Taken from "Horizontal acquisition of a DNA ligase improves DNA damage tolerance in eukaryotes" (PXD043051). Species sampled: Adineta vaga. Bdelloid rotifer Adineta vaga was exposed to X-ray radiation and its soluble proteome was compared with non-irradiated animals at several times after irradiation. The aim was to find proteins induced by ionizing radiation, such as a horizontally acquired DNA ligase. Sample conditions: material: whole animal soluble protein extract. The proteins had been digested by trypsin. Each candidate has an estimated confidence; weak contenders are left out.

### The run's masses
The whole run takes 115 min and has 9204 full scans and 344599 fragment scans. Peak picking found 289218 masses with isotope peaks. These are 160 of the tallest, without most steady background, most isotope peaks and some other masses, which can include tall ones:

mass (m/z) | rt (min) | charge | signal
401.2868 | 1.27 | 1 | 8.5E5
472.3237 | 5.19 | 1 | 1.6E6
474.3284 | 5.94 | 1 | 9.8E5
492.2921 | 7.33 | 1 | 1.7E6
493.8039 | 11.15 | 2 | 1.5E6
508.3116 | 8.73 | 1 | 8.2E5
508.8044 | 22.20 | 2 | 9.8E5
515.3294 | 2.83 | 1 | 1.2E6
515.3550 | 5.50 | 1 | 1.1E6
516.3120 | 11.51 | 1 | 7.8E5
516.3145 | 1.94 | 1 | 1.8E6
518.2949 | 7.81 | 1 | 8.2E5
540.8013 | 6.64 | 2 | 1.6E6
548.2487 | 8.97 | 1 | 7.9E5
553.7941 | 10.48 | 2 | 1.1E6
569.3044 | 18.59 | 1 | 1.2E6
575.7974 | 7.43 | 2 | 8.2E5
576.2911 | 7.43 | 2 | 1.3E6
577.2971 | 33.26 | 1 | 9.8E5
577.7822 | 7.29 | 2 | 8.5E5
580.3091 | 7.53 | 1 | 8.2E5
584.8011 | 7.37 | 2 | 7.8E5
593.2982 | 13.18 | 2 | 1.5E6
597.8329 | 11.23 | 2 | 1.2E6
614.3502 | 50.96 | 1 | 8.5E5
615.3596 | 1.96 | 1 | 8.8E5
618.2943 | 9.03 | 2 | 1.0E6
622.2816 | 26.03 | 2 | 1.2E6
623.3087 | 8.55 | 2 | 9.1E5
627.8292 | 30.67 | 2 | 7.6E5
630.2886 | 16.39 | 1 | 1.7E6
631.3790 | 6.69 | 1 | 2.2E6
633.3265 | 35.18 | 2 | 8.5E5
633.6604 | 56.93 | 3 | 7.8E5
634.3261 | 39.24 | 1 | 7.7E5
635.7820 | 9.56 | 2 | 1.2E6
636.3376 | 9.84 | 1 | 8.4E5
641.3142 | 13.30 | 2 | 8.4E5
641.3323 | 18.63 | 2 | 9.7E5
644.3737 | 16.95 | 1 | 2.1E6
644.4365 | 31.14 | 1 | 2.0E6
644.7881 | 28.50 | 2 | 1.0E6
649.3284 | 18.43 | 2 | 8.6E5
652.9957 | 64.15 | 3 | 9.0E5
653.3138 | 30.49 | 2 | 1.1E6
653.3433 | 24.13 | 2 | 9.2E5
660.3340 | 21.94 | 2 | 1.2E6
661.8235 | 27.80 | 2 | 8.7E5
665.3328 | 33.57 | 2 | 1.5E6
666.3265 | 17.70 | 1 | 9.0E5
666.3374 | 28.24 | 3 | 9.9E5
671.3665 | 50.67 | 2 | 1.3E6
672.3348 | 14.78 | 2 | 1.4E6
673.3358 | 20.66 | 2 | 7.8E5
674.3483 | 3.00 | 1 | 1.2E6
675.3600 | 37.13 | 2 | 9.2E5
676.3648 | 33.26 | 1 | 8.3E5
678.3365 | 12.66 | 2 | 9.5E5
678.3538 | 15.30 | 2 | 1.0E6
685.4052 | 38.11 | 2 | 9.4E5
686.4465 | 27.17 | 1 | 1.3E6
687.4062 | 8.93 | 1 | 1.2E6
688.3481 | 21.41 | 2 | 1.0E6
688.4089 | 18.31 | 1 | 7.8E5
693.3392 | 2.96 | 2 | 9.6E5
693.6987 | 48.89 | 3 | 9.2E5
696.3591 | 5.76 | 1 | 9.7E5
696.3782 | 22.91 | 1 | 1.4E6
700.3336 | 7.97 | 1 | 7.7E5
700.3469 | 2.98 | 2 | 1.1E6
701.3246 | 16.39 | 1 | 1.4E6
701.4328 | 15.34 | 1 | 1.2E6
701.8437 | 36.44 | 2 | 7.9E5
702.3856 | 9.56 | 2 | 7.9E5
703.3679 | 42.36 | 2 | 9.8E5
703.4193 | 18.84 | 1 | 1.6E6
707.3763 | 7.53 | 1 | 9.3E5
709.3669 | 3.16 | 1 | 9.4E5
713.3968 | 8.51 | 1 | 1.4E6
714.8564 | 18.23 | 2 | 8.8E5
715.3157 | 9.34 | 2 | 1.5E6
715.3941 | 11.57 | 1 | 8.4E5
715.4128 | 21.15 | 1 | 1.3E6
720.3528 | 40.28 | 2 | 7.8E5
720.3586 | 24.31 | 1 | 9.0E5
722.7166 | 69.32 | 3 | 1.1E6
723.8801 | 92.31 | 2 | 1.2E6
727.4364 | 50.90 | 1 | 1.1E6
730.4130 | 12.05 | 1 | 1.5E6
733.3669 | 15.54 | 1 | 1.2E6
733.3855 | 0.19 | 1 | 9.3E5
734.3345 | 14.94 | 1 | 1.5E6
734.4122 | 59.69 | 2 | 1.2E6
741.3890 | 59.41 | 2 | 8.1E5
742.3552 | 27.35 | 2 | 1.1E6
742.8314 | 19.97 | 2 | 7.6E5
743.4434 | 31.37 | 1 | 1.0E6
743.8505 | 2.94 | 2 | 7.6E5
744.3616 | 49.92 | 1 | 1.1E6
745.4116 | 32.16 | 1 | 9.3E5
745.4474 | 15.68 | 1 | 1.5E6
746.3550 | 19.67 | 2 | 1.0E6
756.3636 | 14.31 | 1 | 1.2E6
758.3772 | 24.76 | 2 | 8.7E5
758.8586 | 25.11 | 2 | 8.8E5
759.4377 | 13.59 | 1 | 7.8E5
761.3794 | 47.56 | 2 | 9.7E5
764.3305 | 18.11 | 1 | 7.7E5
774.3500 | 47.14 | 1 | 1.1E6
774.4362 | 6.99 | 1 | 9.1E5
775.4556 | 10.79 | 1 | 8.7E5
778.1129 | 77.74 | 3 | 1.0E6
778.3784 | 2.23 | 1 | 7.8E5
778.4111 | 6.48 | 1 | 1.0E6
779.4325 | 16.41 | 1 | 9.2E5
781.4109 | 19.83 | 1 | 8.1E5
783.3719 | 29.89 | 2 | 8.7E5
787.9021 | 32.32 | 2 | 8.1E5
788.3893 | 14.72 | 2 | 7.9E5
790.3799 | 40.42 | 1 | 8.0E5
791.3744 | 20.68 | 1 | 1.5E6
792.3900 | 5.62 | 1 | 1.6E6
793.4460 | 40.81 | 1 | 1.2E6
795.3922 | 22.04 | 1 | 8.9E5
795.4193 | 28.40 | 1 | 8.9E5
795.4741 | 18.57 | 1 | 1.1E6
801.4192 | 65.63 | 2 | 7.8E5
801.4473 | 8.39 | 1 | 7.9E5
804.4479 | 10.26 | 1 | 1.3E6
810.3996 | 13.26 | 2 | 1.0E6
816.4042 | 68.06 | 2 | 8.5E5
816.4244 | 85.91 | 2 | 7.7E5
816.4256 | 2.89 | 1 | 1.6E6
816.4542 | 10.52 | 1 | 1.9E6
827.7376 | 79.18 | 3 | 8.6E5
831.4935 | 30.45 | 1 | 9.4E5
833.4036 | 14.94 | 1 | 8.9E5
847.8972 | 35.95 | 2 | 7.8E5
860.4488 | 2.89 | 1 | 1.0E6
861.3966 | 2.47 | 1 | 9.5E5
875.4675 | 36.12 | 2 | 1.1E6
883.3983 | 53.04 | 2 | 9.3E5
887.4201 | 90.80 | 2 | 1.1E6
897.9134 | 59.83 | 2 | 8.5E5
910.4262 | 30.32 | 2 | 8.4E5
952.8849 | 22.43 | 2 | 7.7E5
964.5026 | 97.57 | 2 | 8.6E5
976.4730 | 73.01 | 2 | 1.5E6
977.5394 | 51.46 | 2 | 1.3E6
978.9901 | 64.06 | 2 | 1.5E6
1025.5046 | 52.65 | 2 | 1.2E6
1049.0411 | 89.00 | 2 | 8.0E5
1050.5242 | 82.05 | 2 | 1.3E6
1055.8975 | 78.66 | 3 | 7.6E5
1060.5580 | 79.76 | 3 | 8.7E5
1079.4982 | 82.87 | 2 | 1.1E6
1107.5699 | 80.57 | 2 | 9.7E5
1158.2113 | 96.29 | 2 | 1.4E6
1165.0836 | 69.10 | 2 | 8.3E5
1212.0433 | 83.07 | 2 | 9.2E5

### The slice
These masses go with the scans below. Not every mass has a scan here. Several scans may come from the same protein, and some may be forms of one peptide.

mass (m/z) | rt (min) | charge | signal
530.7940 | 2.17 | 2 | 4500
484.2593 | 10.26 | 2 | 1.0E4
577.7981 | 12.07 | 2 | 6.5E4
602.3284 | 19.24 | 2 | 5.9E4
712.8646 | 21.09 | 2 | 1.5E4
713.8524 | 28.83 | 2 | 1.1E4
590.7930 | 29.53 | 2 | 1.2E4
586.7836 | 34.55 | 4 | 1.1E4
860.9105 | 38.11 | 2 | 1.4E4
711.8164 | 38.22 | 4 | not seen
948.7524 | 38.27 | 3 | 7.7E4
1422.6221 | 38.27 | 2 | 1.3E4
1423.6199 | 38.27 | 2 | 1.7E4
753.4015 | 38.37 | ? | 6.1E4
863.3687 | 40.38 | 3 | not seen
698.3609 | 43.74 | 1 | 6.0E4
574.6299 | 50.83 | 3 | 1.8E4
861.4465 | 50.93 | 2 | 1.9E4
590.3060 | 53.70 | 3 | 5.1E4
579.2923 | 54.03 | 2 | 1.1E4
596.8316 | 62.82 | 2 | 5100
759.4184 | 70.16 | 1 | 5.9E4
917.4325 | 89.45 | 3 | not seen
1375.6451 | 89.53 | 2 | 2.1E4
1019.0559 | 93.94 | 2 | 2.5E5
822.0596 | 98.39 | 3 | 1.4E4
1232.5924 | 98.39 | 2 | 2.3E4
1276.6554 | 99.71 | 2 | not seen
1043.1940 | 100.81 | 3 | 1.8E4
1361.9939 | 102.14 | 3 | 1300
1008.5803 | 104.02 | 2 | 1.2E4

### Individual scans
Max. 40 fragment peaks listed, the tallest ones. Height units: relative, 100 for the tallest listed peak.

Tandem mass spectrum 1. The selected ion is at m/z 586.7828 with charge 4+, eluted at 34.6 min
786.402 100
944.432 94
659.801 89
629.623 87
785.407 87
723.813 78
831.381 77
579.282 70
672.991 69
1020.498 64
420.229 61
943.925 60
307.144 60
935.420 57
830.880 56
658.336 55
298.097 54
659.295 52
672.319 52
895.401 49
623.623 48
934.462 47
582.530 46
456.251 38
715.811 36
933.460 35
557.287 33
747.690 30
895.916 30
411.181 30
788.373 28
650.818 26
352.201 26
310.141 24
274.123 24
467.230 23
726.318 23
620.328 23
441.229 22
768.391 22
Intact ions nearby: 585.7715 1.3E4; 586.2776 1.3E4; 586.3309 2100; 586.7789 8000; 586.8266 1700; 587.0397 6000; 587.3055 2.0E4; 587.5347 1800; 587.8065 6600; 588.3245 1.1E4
Assignment: not identified

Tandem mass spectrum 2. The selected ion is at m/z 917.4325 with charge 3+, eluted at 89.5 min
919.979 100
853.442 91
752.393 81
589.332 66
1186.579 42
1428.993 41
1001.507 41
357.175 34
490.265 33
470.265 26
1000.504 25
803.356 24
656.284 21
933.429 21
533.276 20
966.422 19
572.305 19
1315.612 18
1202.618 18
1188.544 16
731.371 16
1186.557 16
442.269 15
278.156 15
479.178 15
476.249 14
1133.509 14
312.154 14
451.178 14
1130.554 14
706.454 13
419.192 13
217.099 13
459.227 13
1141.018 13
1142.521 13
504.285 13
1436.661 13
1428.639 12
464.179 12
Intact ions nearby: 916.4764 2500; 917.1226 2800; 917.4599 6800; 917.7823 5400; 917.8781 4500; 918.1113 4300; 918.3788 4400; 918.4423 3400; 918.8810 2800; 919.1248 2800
Assignment: GGEIIFGGSDPELYEGEFTYVDVTR (0.90)
From: Peptidase A1 domain-containing protein (BJG266_LOCUS19417, A0A814Y072, Adineta steineri)
Matched peaks: 490.265 = y4 | 589.332 = y5 | 752.393 = y6 | 853.442 = y7 | 1000.504 = y8 | 1186.579 = y10 | 1315.612 = y11 | 1141.018 = y20^2 | 357.175 = b4 | 470.265 = b5 | 731.371 = b8 | 933.429 = b10 | 572.305 = y5-NH3 | 1188.544 = y21-H2O^2 | 442.269 = a5 | 479.178 = int. YEGE

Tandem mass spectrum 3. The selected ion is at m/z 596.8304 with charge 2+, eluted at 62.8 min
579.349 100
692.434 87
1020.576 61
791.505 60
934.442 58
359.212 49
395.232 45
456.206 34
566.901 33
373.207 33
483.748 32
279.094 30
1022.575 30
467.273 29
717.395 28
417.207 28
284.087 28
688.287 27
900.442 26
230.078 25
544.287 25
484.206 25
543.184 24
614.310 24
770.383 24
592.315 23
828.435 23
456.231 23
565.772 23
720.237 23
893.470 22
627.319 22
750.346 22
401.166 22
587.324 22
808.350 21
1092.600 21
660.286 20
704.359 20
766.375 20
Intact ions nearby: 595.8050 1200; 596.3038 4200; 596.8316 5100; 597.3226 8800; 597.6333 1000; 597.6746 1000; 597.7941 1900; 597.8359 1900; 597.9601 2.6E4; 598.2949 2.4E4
Assignment: none found

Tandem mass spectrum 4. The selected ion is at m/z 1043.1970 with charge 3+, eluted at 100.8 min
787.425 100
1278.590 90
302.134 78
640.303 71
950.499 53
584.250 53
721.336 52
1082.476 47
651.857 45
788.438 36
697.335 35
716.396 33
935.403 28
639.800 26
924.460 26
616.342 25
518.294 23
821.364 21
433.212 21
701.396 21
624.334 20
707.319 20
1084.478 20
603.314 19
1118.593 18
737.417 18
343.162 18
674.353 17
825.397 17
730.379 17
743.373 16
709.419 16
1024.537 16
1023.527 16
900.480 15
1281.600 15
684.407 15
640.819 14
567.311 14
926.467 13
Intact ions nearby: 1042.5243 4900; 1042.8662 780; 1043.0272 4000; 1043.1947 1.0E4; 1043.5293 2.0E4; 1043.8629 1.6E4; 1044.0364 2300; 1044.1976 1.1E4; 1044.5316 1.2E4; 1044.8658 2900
Assignment: FDGILGLAYPSIAVDGVFPVFNNMWEQK (0.60); alternatively anything else (0.40)
From: Peptidase A1 domain-containing protein (BJG266_LOCUS19417, A0A814Y072, Adineta steineri), if the peptide is right
Matched peaks: 721.336 = y5 | 433.212 = b4 | 603.314 = b6 | 716.396 = b7 | 787.425 = b8 | 950.499 = b9 | 343.162 = int. AVDG

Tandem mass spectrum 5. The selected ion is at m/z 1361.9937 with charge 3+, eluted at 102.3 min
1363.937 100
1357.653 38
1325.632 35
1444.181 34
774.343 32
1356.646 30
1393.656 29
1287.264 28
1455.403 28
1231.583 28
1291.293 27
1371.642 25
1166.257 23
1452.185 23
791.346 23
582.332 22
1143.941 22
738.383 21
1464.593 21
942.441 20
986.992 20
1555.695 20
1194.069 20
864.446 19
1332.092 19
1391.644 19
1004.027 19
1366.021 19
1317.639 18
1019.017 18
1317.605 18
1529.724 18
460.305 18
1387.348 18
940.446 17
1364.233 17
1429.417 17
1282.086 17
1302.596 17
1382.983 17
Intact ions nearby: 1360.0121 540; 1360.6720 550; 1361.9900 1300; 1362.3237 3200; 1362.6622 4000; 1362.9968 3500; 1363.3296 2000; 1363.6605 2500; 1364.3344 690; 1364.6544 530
Assignment: unknown

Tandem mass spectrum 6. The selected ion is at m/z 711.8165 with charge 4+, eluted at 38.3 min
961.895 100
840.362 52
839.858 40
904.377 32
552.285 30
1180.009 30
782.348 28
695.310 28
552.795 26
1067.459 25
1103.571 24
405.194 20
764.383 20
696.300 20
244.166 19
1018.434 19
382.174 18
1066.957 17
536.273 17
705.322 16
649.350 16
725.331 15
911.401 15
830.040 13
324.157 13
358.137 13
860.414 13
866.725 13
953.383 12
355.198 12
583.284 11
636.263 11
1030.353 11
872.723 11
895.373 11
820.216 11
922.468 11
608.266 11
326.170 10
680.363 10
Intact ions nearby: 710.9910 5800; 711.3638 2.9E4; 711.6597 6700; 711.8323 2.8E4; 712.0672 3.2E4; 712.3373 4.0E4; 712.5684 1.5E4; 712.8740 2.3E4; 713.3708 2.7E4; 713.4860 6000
Assignment: NDQKPEPIDEDDDDDPNKDIYEPK (0.99)
From: S-phase kinase-associated protein 1 (BJG266_LOCUS15793, A0A813UL79, Adineta steineri)
Matched peaks: 244.166 = y2 | 536.273 = y4 | 649.350 = y5 | 764.383 = y6 | 1103.571 = y9 | 552.285 = y9^2 | 782.348 = y13^2 | 839.858 = y14^2 | 904.377 = y15^2 | 961.895 = y16^2 | 1018.434 = y17^2 | 1066.957 = y18^2 | 1180.009 = y20^2 | 358.137 = b3 | 583.284 = b5 | 405.194 = b7^2 | 922.468 = b8 | 355.198 = y3-H2O | 895.373 = y15-H2O^2 | 953.383 = y16-NH3^2 | 695.310 = b6-NH3 | 324.157 = int. PEP | 326.170 = int. PID | 840.362 = y14^2 iso1 | 1067.459 = y18^2 iso1

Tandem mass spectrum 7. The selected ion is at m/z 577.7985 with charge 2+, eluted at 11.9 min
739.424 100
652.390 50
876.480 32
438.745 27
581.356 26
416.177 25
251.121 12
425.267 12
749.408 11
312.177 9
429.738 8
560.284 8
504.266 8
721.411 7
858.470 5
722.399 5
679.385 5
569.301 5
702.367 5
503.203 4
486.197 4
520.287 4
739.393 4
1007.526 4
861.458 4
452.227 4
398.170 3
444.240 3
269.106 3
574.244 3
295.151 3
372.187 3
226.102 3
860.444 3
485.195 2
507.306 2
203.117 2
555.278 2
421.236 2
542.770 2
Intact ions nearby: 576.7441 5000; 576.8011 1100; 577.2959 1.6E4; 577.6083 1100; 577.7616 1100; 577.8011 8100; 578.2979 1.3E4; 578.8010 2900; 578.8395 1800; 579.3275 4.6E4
Assignment: FMHSAGVIHR (0.99)
From: Mitogen-activated protein kinase (IZO911_LOCUS8393, A0A813UJ17, Adineta steineri)
Matched peaks: 312.177 = y2 | 425.267 = y3 | 581.356 = y5 | 652.390 = y6 | 739.424 = y7 | 876.480 = y8 | 438.745 = y8^2 | 1007.526 = y9 | 504.266 = y9^2 | 416.177 = b3 | 503.203 = b4 | 574.244 = b5 | 295.151 = y2-NH3 | 507.306 = y4-NH3 | 721.411 = y7-H2O | 722.399 = y7-NH3 | 858.470 = y8-H2O | 429.738 = y8-H2O^2 | 398.170 = b3-H2O | 485.195 = b4-H2O | 251.121 = a2 | 269.106 = int. MH

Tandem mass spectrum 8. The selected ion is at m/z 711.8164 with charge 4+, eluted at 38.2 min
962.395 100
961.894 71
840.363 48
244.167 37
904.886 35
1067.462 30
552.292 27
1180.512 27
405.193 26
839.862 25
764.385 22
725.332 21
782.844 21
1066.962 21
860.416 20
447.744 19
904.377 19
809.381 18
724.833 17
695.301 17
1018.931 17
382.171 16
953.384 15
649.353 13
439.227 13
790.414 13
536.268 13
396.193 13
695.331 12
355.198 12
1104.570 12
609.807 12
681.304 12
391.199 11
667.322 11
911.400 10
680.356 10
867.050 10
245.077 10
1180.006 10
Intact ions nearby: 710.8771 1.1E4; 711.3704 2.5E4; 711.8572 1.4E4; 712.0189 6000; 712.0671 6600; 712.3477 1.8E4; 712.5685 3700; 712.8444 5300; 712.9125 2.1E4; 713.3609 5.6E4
The same precursor as scan 6 and at about the same time. Shared peaks include scan 6's y5, y6, y9^2, y14^2, y15^2, y16^2, y18^2 and y20^2.
Assignment: NDQKPEPIDEDDDDDPNKDIYEPK (0.99)
From: S-phase kinase-associated protein 1 (BJG266_LOCUS15793, A0A813UL79, Adineta steineri)
Matched peaks: 244.167 = y2 | 536.268 = y4 | 649.353 = y5 | 764.385 = y6 | 552.292 = y9^2 | 609.807 = y10^2 | 667.322 = y11^2 | 724.833 = y12^2 | 839.862 = y14^2 | 904.377 = y15^2 | 961.894 = y16^2 | 1066.962 = y18^2 | 1180.006 = y20^2 | 809.381 = b7 | 405.193 = b7^2 | 355.198 = y3-H2O | 953.384 = y16-NH3^2 | 695.301 = b6-NH3 | 396.193 = b7-H2O^2 | 245.077 = int. DE | 725.332 = y12^2 iso1 | 840.363 = y14^2 iso1 | 904.886 = y15^2 iso1 | 962.395 = y16^2 iso1 | 1067.462 = y18^2 iso1

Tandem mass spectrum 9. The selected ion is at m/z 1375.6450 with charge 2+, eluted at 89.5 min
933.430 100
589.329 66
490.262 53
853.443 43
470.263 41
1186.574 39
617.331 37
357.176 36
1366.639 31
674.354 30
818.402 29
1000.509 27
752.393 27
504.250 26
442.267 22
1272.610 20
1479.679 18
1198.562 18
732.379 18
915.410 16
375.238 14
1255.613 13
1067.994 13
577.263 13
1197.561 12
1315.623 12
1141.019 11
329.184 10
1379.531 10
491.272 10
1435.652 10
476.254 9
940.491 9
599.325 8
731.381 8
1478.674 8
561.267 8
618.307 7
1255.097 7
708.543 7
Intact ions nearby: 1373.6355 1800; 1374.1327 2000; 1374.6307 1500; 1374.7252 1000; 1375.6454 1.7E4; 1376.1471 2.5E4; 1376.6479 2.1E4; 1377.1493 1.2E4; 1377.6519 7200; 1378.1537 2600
The same neutral mass as scan 2, at another charge and at about the same time. Recurring here: that scan's y4, y5, y6, y7, y8, y10, y11 and y20^2.
Assignment: GGEIIFGGSDPELYEGEFTYVDVTR (0.99)
From: Peptidase A1 domain-containing protein (BJG266_LOCUS19417, A0A814Y072, Adineta steineri)
Matched peaks: 375.238 = y3 | 490.262 = y4 | 589.329 = y5 | 752.393 = y6 | 853.443 = y7 | 1000.509 = y8 | 1186.574 = y10 | 1315.623 = y11 | 1478.674 = y12 | 1141.019 = y20^2 | 1197.561 = y21^2 | 357.176 = b4 | 470.263 = b5 | 617.331 = b6 | 674.354 = b7 | 731.381 = b8 | 818.402 = b9 | 933.430 = b10 | 1272.610 = b13 | 599.325 = b6-H2O | 915.410 = b10-H2O | 329.184 = a4 | 442.267 = a5 | 1366.639 = precursor-H2O^2

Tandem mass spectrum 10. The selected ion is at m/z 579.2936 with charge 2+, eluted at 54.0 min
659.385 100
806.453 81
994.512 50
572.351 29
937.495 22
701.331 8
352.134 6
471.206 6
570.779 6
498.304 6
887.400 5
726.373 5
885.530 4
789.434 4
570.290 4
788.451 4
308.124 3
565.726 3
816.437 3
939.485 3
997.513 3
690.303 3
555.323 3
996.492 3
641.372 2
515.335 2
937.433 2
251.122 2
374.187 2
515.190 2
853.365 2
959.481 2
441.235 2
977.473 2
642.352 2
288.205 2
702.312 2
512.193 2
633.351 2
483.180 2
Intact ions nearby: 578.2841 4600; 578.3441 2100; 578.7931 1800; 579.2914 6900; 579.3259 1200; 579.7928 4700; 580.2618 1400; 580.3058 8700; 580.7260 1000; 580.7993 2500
Assignment: YGMFSGNLIR (0.99)
From: Ubiquitin-like domain-containing protein (EDS130_LOCUS20052, A0A814P3J5, Adineta ricciae)
Matched peaks: 288.205 = y2 | 515.335 = y4 | 572.351 = y5 | 659.385 = y6 | 806.453 = y7 | 937.495 = y8 | 994.512 = y9 | 352.134 = b3 | 498.304 = y4-NH3 | 555.323 = y5-NH3 | 641.372 = y6-H2O | 642.352 = y6-NH3 | 788.451 = y7-H2O | 789.434 = y7-NH3 | 853.365 = b8-NH3 | 570.290 = precursor-H2O^2 | 570.779 = precursor-NH3^2

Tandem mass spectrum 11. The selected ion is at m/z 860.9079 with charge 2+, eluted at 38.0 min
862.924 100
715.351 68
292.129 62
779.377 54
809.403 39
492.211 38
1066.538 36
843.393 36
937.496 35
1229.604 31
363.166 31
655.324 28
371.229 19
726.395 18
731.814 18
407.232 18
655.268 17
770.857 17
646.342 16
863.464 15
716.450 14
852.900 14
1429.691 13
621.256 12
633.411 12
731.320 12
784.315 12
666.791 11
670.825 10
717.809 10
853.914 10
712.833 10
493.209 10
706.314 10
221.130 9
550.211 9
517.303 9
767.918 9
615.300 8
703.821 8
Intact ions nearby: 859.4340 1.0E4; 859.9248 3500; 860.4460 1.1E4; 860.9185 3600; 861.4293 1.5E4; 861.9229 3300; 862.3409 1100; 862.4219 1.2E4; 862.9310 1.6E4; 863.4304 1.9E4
Assignment: not identified

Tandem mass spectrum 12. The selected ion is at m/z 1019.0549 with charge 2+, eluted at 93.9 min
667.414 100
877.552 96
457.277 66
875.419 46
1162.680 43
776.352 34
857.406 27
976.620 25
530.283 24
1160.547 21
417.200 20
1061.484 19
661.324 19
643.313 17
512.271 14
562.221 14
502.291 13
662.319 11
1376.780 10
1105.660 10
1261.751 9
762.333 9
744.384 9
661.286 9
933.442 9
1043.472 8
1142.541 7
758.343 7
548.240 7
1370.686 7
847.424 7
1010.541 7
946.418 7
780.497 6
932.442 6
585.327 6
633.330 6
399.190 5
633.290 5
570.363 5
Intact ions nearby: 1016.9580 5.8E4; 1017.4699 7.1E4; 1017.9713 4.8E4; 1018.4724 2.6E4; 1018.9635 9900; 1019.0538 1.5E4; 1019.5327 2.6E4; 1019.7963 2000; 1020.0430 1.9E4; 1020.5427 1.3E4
Assignment: unassigned

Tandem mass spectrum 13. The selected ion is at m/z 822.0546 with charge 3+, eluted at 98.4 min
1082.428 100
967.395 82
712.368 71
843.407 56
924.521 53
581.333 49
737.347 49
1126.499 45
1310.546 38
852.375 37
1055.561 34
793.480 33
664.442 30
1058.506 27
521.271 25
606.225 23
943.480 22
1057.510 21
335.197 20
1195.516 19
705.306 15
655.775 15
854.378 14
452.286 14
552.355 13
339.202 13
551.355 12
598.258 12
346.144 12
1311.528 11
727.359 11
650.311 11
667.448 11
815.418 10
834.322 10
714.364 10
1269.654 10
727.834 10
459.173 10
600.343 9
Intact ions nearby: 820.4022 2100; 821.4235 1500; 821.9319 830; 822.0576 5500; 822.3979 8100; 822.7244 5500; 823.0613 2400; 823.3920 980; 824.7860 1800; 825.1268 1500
Assignment: LVPQLLEMMVDLDDESDWSTK (0.99)
From: IPO4/5-like TPR repeats domain-containing protein (XAT740_LOCUS52588, A0A816DD32, Adineta ricciae)
Matched peaks: 335.197 = y3 | 521.271 = y4 | 852.375 = y7 | 967.395 = y8 | 1082.428 = y9 | 1195.516 = y10 | 598.258 = y10^2 | 1310.546 = y11 | 655.775 = y11^2 | 705.306 = y12^2 | 1126.499 = y19^2 | 551.355 = b5 | 664.442 = b6 | 793.480 = b7 | 924.521 = b8 | 1055.561 = b9 | 1269.654 = b11 | 339.202 = int. PQL | 346.144 = int. MVD | 452.286 = int. PQLL | 459.173 = int. DLDD | 712.368 = int. PQLLEM

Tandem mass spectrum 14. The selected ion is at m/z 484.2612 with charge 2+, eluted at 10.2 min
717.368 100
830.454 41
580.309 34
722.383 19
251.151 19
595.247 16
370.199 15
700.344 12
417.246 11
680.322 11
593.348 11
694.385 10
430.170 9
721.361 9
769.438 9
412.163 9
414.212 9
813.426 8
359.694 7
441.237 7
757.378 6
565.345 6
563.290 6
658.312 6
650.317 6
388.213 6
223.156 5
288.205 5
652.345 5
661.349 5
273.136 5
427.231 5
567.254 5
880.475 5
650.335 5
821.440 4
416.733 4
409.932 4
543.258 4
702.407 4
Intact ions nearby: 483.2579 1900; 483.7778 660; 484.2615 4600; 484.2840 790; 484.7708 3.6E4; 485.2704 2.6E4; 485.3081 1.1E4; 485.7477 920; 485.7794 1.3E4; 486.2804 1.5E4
Assignment: HLHYELR (0.99)
From: Tropomyosin (QVE165_LOCUS55826, A0A816C9U7, Adineta steineri)
Matched peaks: 288.205 = y2 | 417.246 = y3 | 580.309 = y4 | 717.368 = y5 | 830.454 = y6 | 251.151 = b2 | 388.213 = b3 | 680.322 = b5 | 563.290 = y4-NH3 | 700.344 = y5-NH3 | 813.426 = y6-NH3 | 370.199 = b3-H2O | 223.156 = a2 | 412.163 = int. HYE-H2O | 414.212 = int. LHY | 430.170 = int. HYE | 543.258 = int. LHYE

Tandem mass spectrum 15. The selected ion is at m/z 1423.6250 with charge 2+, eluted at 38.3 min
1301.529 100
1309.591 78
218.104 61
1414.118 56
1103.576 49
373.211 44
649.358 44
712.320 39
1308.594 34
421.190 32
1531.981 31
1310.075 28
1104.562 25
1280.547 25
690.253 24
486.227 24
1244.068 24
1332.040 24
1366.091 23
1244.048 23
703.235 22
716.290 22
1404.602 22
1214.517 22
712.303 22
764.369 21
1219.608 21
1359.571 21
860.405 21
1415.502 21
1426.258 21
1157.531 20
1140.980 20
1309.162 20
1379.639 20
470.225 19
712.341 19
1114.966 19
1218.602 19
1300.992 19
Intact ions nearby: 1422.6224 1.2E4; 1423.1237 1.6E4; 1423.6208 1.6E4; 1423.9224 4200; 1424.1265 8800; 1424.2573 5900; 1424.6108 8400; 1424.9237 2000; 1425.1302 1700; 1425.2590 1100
Assignment: NDQKPEPIDEDDDDDPNKDIYEPK at M+2 (0.90)
From: S-phase kinase-associated protein 1 (BJG266_LOCUS15793, A0A813UL79, Adineta steineri)
Matched peaks: 373.211 = y3 | 649.358 = y5 | 764.369 = y6 | 1103.576 = y9 | 1218.602 = y10 | 1244.048 = y21^2 | 486.227 = b4 | 712.320 = b6 | 1414.118 = precursor-NH3^2 | 1219.608 = y10 iso1

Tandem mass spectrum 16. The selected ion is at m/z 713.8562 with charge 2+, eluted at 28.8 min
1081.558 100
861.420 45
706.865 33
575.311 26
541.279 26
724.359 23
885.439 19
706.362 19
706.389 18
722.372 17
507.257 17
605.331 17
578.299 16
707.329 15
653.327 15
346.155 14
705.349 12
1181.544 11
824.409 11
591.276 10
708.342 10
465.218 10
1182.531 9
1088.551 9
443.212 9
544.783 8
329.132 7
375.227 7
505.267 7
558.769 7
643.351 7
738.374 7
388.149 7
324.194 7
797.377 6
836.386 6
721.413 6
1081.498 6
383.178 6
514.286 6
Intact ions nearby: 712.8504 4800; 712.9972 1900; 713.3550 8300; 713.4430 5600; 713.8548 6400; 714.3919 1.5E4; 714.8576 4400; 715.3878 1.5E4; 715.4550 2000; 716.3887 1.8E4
Assignment: CNKPVYFAEEVK (0.99)
From: LIM zinc-binding domain-containing protein (EDS130_LOCUS31469, A0A813XHZ9, Adineta ricciae)
Matched peaks: 375.227 = y3 | 575.311 = y5 | 722.372 = y6 | 885.439 = y7 | 1081.558 = y9 | 541.279 = y9^2 | 605.331 = y10^2 | 346.155 = b3 | 443.212 = b4 | 705.349 = b6 | 1181.544 = b10 | 591.276 = b10^2 | 329.132 = b3-NH3 | 578.299 = int. PVYFA

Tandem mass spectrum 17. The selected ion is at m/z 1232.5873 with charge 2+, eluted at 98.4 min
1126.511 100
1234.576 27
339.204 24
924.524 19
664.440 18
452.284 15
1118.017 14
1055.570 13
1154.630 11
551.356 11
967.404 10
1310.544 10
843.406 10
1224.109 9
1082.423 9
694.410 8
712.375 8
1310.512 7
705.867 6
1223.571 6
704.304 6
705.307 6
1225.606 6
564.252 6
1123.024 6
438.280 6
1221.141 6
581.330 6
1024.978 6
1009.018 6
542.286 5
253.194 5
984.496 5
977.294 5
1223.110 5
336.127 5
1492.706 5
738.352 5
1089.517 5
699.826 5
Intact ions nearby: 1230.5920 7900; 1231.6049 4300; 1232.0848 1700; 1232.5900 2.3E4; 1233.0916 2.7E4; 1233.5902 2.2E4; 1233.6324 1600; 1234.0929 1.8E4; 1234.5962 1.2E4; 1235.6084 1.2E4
The same neutral mass as scan 13, in a different charge state and at about the same time. The peaks in common include that scan's b6, b8, b9, y8, y9, y11, y12^2 and y19^2.
Assignment: LVPQLLEMMVDLDDESDWSTK (0.90)
From: IPO4/5-like TPR repeats domain-containing protein (XAT740_LOCUS52588, A0A816DD32, Adineta ricciae)
Matched peaks: 967.404 = y8 | 1082.423 = y9 | 1310.544 = y11 | 705.307 = y12^2 | 1126.511 = y19^2 | 551.356 = b5 | 664.440 = b6 | 924.524 = b8 | 1055.570 = b9 | 1154.630 = b10 | 1223.571 = precursor-H2O^2 | 339.204 = int. PQL | 581.330 = int. PQLLE | 712.375 = int. PQLLEM

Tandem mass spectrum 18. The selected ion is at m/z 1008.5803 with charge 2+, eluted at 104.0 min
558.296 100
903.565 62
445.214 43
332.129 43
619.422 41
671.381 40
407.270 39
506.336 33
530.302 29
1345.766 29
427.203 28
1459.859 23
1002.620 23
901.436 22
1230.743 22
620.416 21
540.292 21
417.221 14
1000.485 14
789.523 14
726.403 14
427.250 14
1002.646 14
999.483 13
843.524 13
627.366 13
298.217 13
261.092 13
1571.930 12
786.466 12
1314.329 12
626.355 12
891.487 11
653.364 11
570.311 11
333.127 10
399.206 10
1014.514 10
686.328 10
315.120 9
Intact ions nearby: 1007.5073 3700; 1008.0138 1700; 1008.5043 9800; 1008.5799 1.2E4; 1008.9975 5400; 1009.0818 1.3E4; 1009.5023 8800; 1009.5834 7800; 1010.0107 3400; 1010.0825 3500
Assignment: no peptide assigned

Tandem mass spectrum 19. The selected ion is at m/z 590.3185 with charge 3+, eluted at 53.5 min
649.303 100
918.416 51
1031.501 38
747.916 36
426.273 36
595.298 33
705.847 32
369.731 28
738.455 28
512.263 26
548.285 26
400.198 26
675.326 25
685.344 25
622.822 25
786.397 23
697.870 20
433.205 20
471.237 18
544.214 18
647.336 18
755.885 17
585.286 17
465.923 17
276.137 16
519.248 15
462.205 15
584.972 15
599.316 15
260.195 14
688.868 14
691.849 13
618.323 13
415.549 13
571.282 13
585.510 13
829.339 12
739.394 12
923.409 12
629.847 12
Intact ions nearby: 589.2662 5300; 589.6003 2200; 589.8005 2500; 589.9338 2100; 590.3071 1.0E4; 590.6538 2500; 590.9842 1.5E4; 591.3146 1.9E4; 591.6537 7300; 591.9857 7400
Assignment: FQVHYAGDIHEIVLK (0.99)
From: Ubiquitin-like domain-containing protein (EDS130_LOCUS20052, A0A814P3J5, Adineta ricciae)
Matched peaks: 260.195 = y2 | 738.455 = y6 | 369.731 = y6^2 | 426.273 = y7^2 | 697.870 = y12^2 | 276.137 = b2 | 512.263 = b4 | 675.326 = b5 | 918.416 = b8 | 1031.501 = b9 | 649.303 = b11^2 | 705.847 = b12^2 | 688.868 = y12-H2O^2 | 647.336 = a5 | 400.198 = int. VHY | 471.237 = int. VHYA

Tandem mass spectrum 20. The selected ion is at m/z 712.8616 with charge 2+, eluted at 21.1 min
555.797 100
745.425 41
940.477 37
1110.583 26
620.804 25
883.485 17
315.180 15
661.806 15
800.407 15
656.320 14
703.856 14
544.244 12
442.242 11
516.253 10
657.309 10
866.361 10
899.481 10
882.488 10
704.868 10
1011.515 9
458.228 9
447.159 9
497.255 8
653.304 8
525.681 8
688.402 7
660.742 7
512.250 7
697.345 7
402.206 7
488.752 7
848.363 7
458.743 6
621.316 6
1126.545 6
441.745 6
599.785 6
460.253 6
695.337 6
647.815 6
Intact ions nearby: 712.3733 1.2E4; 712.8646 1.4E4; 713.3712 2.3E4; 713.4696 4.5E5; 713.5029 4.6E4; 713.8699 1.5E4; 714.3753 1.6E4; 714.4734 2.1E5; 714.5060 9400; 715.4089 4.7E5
Assignment: LANDEHGELATVR (0.99)
From: (S)-2-hydroxy-acid oxidase (IZO911_LOCUS16226, A0A814F3E7, Adineta steineri)
Matched peaks: 688.402 = y6 | 745.425 = y7 | 882.488 = y8 | 441.745 = y8^2 | 1011.515 = y9 | 1126.545 = y10 | 620.804 = y11^2 | 656.320 = y12^2 | 866.361 = b8 | 497.255 = y9-H2O^2 | 647.815 = y12-NH3^2 | 848.363 = b8-H2O | 703.856 = precursor-H2O^2

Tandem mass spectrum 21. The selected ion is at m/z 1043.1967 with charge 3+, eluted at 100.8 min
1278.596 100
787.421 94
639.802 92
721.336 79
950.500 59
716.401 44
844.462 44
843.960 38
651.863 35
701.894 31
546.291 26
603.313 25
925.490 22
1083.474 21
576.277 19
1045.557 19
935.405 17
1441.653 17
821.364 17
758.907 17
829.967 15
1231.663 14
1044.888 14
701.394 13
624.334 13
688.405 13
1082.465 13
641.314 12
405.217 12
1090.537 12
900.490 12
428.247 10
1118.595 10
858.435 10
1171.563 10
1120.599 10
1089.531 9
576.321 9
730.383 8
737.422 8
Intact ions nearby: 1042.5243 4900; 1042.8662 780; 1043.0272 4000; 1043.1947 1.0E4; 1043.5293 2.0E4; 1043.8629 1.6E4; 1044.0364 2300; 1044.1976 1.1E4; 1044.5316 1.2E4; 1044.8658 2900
Assignment: FDGILGLAYPSIAVDGVFPVFNNMWEQK (0.60); alternatively anything else (0.40)
From: Peptidase A1 domain-containing protein (BJG266_LOCUS19417, A0A814Y072, Adineta steineri), if the peptide is right
Matched peaks: 721.336 = y5 | 1089.531 = y19^2 | 546.291 = b5 | 603.313 = b6 | 716.401 = b7 | 787.421 = b8 | 950.500 = b9 | 688.405 = a7

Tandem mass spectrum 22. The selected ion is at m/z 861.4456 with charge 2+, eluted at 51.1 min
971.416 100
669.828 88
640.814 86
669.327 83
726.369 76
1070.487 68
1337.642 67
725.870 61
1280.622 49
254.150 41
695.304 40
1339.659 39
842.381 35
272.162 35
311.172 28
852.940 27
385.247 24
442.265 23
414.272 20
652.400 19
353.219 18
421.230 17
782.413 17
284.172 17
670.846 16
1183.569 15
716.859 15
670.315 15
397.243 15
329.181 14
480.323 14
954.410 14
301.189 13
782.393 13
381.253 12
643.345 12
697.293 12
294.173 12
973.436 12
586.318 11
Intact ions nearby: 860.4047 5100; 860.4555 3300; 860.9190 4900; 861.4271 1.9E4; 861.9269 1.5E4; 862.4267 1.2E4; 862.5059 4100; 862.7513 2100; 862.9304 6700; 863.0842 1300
Assignment: no confident match

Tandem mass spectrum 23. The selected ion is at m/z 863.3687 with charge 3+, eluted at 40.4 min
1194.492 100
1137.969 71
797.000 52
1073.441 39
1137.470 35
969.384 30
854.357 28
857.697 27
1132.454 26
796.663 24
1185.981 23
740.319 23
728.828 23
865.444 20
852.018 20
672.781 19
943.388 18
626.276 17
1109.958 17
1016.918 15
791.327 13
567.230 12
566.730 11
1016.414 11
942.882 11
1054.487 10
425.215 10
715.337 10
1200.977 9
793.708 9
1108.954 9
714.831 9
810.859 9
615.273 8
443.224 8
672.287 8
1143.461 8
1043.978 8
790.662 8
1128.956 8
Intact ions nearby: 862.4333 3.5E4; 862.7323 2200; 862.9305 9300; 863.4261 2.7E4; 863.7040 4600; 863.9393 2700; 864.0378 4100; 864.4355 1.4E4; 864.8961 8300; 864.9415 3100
Assignment: SINGANFSEHDGNLYDNNC[Carbamidomethyl]YQR (0.99)
From: LIM zinc-binding domain-containing protein (EDS130_LOCUS31469, A0A813XHZ9, Adineta ricciae)
Matched peaks: 626.276 = y4 | 740.319 = y5 | 854.357 = y6 | 969.384 = y7 | 1132.454 = y8 | 566.730 = y8^2 | 942.882 = y15^2 | 1016.414 = y16^2 | 1073.441 = y17^2 | 1108.954 = y18^2 | 1137.470 = y19^2 | 1194.492 = y20^2 | 796.663 = y20^3 | 443.224 = b5 | 615.273 = b12^2 | 672.287 = b13^2 | 728.828 = b14^2 | 1143.461 = b20^2 | 1128.956 = y19-NH3^2 | 1185.981 = y20-NH3^2 | 425.215 = b5-H2O | 857.697 = precursor-NH3^3 | 567.230 = y8^2 iso1 | 797.000 = y20^3 iso1 | 943.388 = y15^2 iso1 | 1016.918 = y16^2 iso1 | 1137.969 = y19^2 iso1

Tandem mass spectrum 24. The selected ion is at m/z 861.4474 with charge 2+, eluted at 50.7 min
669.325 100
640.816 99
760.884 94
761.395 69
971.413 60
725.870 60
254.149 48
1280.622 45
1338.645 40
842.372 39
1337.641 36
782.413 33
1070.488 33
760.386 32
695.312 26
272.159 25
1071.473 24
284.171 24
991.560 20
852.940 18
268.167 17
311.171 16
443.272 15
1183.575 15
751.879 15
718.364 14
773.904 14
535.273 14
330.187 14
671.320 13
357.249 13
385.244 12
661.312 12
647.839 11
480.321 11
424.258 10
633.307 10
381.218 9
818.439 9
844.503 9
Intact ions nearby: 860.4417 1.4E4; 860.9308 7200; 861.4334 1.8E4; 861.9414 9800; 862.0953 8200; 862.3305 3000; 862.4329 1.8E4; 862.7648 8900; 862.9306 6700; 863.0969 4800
Assignment: no confident match

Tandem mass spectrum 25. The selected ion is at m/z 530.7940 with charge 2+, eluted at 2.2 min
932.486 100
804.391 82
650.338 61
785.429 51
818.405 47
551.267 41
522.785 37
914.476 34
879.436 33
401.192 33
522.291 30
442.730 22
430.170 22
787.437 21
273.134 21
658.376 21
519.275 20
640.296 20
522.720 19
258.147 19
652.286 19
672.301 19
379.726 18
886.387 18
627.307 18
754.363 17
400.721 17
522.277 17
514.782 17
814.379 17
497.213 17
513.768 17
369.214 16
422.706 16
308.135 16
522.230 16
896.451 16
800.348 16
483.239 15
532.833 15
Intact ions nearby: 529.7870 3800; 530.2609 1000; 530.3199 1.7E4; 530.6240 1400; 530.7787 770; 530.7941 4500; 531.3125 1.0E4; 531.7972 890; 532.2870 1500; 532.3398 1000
Assignment: unidentified

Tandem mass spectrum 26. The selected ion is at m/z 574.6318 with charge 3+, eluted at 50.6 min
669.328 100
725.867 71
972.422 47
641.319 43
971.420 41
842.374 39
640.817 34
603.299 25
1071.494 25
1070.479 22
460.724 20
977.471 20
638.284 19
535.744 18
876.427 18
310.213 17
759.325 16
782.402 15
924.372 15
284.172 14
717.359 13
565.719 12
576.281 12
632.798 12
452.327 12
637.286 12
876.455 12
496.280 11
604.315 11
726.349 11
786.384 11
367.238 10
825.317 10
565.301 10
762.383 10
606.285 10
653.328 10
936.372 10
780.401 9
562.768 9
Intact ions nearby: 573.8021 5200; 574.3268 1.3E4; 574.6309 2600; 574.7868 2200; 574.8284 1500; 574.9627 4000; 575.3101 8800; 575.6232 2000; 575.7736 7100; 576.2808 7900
Assignment: no confident match

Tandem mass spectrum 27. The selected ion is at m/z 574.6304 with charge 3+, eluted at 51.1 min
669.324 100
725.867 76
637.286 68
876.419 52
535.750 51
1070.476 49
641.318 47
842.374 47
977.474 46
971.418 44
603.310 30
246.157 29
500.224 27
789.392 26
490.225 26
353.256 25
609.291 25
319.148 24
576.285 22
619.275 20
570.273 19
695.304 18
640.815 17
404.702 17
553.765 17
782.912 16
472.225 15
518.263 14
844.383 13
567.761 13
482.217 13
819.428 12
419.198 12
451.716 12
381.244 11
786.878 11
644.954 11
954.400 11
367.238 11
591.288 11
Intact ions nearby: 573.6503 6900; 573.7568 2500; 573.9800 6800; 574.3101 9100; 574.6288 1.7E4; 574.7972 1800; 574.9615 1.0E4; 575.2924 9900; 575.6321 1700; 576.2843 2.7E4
Assignment: unassigned

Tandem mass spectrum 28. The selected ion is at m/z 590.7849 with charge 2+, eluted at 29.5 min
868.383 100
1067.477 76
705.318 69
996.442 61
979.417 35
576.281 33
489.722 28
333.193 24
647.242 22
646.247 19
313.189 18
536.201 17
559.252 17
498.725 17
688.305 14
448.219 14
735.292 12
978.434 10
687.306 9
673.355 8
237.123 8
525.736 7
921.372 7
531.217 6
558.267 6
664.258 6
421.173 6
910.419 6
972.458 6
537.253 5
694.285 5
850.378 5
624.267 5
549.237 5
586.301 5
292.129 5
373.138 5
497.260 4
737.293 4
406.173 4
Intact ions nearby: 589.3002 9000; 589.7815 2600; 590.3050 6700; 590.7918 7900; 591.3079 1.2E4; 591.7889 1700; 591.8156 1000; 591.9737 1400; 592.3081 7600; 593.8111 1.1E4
Assignment: IAQYEQDWK (0.99)
From: Tropomyosin (QVE165_LOCUS55826, A0A816C9U7, Adineta steineri)
Matched peaks: 333.193 = y2 | 448.219 = y3 | 576.281 = y4 | 705.318 = y5 | 868.383 = y6 | 996.442 = y7 | 498.725 = y7^2 | 1067.477 = y8 | 313.189 = b3 | 558.267 = y4-H2O | 559.252 = y4-NH3 | 687.306 = y5-H2O | 850.378 = y6-H2O | 978.434 = y7-H2O | 979.417 = y7-NH3 | 489.722 = y7-H2O^2 | 525.736 = y8-NH3^2 | 292.129 = int. QY | 373.138 = int. EQD | 421.173 = int. QYE | 536.201 = int. YEQD

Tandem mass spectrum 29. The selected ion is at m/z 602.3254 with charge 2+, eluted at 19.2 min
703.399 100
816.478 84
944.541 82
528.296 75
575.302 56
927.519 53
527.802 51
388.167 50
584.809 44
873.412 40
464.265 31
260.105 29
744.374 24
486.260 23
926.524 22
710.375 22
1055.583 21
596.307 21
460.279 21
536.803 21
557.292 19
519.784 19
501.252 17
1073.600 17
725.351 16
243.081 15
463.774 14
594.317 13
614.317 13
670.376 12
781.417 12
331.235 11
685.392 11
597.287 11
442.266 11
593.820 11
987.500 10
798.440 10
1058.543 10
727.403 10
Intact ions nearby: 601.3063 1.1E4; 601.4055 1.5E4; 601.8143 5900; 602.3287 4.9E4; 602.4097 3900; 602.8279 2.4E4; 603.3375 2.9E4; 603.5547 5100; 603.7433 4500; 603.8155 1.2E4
Assignment: MQQIKDELAK (0.99)
From: Tropomyosin (QVE165_LOCUS55826, A0A816C9U7, Adineta steineri)
Matched peaks: 331.235 = y3 | 460.279 = y4 | 575.302 = y5 | 703.399 = y6 | 816.478 = y7 | 944.541 = y8 | 536.803 = y9^2 | 260.105 = b2 | 388.167 = b3 | 501.252 = b4 | 744.374 = b6 | 873.412 = b7 | 442.266 = y4-H2O | 557.292 = y5-H2O | 685.392 = y6-H2O | 926.524 = y8-H2O | 927.519 = y8-NH3 | 463.774 = y8-H2O^2 | 464.265 = y8-NH3^2 | 1055.583 = y9-NH3 | 527.802 = y9-H2O^2 | 528.296 = y9-NH3^2 | 243.081 = b2-NH3 | 593.820 = precursor-NH3^2 | 594.317 = precursor-NH3^2 iso1

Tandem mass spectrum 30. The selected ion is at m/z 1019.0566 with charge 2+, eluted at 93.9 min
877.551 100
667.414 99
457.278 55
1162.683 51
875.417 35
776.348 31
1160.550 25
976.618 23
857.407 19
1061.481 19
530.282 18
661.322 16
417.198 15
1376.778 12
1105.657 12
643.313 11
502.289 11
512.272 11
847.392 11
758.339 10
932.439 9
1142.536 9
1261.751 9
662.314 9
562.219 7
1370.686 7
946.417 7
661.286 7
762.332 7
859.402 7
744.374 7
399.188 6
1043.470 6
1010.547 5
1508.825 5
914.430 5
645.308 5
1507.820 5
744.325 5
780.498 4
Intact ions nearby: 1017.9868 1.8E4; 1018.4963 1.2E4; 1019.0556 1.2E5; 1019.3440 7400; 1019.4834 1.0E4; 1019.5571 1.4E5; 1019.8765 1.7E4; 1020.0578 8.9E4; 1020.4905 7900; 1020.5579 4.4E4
Assignment: unknown

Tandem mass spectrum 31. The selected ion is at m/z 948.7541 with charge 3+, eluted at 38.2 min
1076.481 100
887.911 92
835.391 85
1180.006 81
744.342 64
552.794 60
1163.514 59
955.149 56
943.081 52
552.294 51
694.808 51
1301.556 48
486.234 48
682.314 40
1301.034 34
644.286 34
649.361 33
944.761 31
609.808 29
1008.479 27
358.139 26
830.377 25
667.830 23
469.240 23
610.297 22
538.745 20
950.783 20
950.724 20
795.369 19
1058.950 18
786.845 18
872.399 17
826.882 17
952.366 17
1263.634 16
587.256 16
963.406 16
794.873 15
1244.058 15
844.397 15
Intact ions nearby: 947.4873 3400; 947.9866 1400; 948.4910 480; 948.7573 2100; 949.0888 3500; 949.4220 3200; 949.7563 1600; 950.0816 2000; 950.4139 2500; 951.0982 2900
Same neutral mass as scan 6, in a different charge state and at about the same time. The peaks in common include scan 6's b3, y5, y9^2 and y20^2.
Assignment: NDQKPEPIDEDDDDDPNKDIYEPK (0.90)
From: S-phase kinase-associated protein 1 (BJG266_LOCUS15793, A0A813UL79, Adineta steineri)
Matched peaks: 649.361 = y5 | 552.294 = y9^2 | 609.808 = y10^2 | 1180.006 = y20^2 | 1244.058 = y21^2 | 872.399 = y22^3 | 358.139 = b3 | 486.234 = b4 | 1301.034 = b22^2 | 943.081 = precursor-NH3^3 | 552.794 = y9^2 iso1

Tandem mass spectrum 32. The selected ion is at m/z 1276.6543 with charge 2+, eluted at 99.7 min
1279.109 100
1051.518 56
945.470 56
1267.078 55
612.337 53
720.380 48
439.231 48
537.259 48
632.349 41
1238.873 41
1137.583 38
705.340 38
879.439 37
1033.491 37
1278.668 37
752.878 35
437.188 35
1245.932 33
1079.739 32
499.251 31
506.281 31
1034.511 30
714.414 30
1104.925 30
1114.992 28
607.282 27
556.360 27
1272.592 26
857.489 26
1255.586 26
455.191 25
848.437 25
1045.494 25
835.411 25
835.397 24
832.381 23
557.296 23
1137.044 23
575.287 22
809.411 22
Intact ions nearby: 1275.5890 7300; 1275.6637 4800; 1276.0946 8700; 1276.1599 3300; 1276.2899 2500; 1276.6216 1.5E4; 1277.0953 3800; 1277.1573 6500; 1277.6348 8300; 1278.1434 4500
Assignment: none found

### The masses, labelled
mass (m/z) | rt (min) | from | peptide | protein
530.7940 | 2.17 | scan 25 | unknown | -
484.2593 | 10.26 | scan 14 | HLHYELR | Tropomyosin (A0A816C9U7)
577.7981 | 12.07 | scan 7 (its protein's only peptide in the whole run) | FMHSAGVIHR | Mitogen-activated protein kinase (A0A813UJ17) (rests on one peptide)
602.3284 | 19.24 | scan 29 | MQQIKDELAK | Tropomyosin (A0A816C9U7)
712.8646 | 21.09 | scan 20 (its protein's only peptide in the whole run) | LANDEHGELATVR | (S)-2-hydroxy-acid oxidase (A0A814F3E7) (rests on one peptide)
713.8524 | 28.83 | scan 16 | CNKPVYFAEEVK | LIM zinc-binding domain-containing protein (A0A813XHZ9)
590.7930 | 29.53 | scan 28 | IAQYEQDWK | Tropomyosin (A0A816C9U7)
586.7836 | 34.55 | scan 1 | unknown | -
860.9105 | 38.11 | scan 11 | unknown | -
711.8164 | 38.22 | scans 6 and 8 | NDQKPEPIDEDDDDDPNKDIYEPK | S-phase kinase-associated protein 1 (A0A813UL79)
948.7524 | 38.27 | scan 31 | NDQKPEPIDEDDDDDPNKDIYEPK | S-phase kinase-associated protein 1 (A0A813UL79)
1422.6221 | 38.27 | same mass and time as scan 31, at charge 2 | NDQKPEPIDEDDDDDPNKDIYEPK | S-phase kinase-associated protein 1 (A0A813UL79)
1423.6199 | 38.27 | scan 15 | NDQKPEPIDEDDDDDPNKDIYEPK at M+2 | S-phase kinase-associated protein 1 (A0A813UL79)
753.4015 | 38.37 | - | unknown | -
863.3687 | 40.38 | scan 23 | SINGANFSEHDGNLYDNNC[Carbamidomethyl]YQR | LIM zinc-binding domain-containing protein (A0A813XHZ9)
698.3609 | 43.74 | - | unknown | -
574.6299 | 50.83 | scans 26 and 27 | unknown | -
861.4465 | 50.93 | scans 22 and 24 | unknown | -
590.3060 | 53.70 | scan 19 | FQVHYAGDIHEIVLK | Ubiquitin-like domain-containing protein (A0A814P3J5)
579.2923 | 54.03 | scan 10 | YGMFSGNLIR | Ubiquitin-like domain-containing protein (A0A814P3J5)
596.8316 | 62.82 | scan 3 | unknown | -
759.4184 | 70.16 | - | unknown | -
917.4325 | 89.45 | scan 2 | GGEIIFGGSDPELYEGEFTYVDVTR | Peptidase A1 domain-containing protein (A0A814Y072)
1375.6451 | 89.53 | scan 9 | GGEIIFGGSDPELYEGEFTYVDVTR | Peptidase A1 domain-containing protein (A0A814Y072)
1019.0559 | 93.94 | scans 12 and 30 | unknown | -
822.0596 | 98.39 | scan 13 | LVPQLLEMMVDLDDESDWSTK | IPO4/5-like TPR repeats domain-containing protein (A0A816DD32)
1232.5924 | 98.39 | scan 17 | LVPQLLEMMVDLDDESDWSTK | IPO4/5-like TPR repeats domain-containing protein (A0A816DD32)
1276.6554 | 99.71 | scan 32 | unknown | -
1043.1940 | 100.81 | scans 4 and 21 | FDGILGLAYPSIAVDGVFPVFNNMWEQK (uncertain) | Peptidase A1 domain-containing protein (A0A814Y072), if the peptide is right
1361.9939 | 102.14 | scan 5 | unknown | -
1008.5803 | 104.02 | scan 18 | unknown | -

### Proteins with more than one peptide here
- Scans 10 and 19: 2 peptides of Ubiquitin-like domain-containing protein (EDS130_LOCUS20052, A0A814P3J5, Adineta ricciae). These scans cover residues 24-38 and 87-96 of its 104 residues.
- Scans 14, 28 and 29: 3 peptides of Tropomyosin (QVE165_LOCUS55826, A0A816C9U7, Adineta steineri). These scans cover residues 134-143 and 284-299 of its 399 residues.
- Scans 16 and 23: 2 peptides of LIM zinc-binding domain-containing protein (EDS130_LOCUS31469, A0A813XHZ9, Adineta ricciae). These scans cover residues 62-73 and 92-113 of its 133 residues.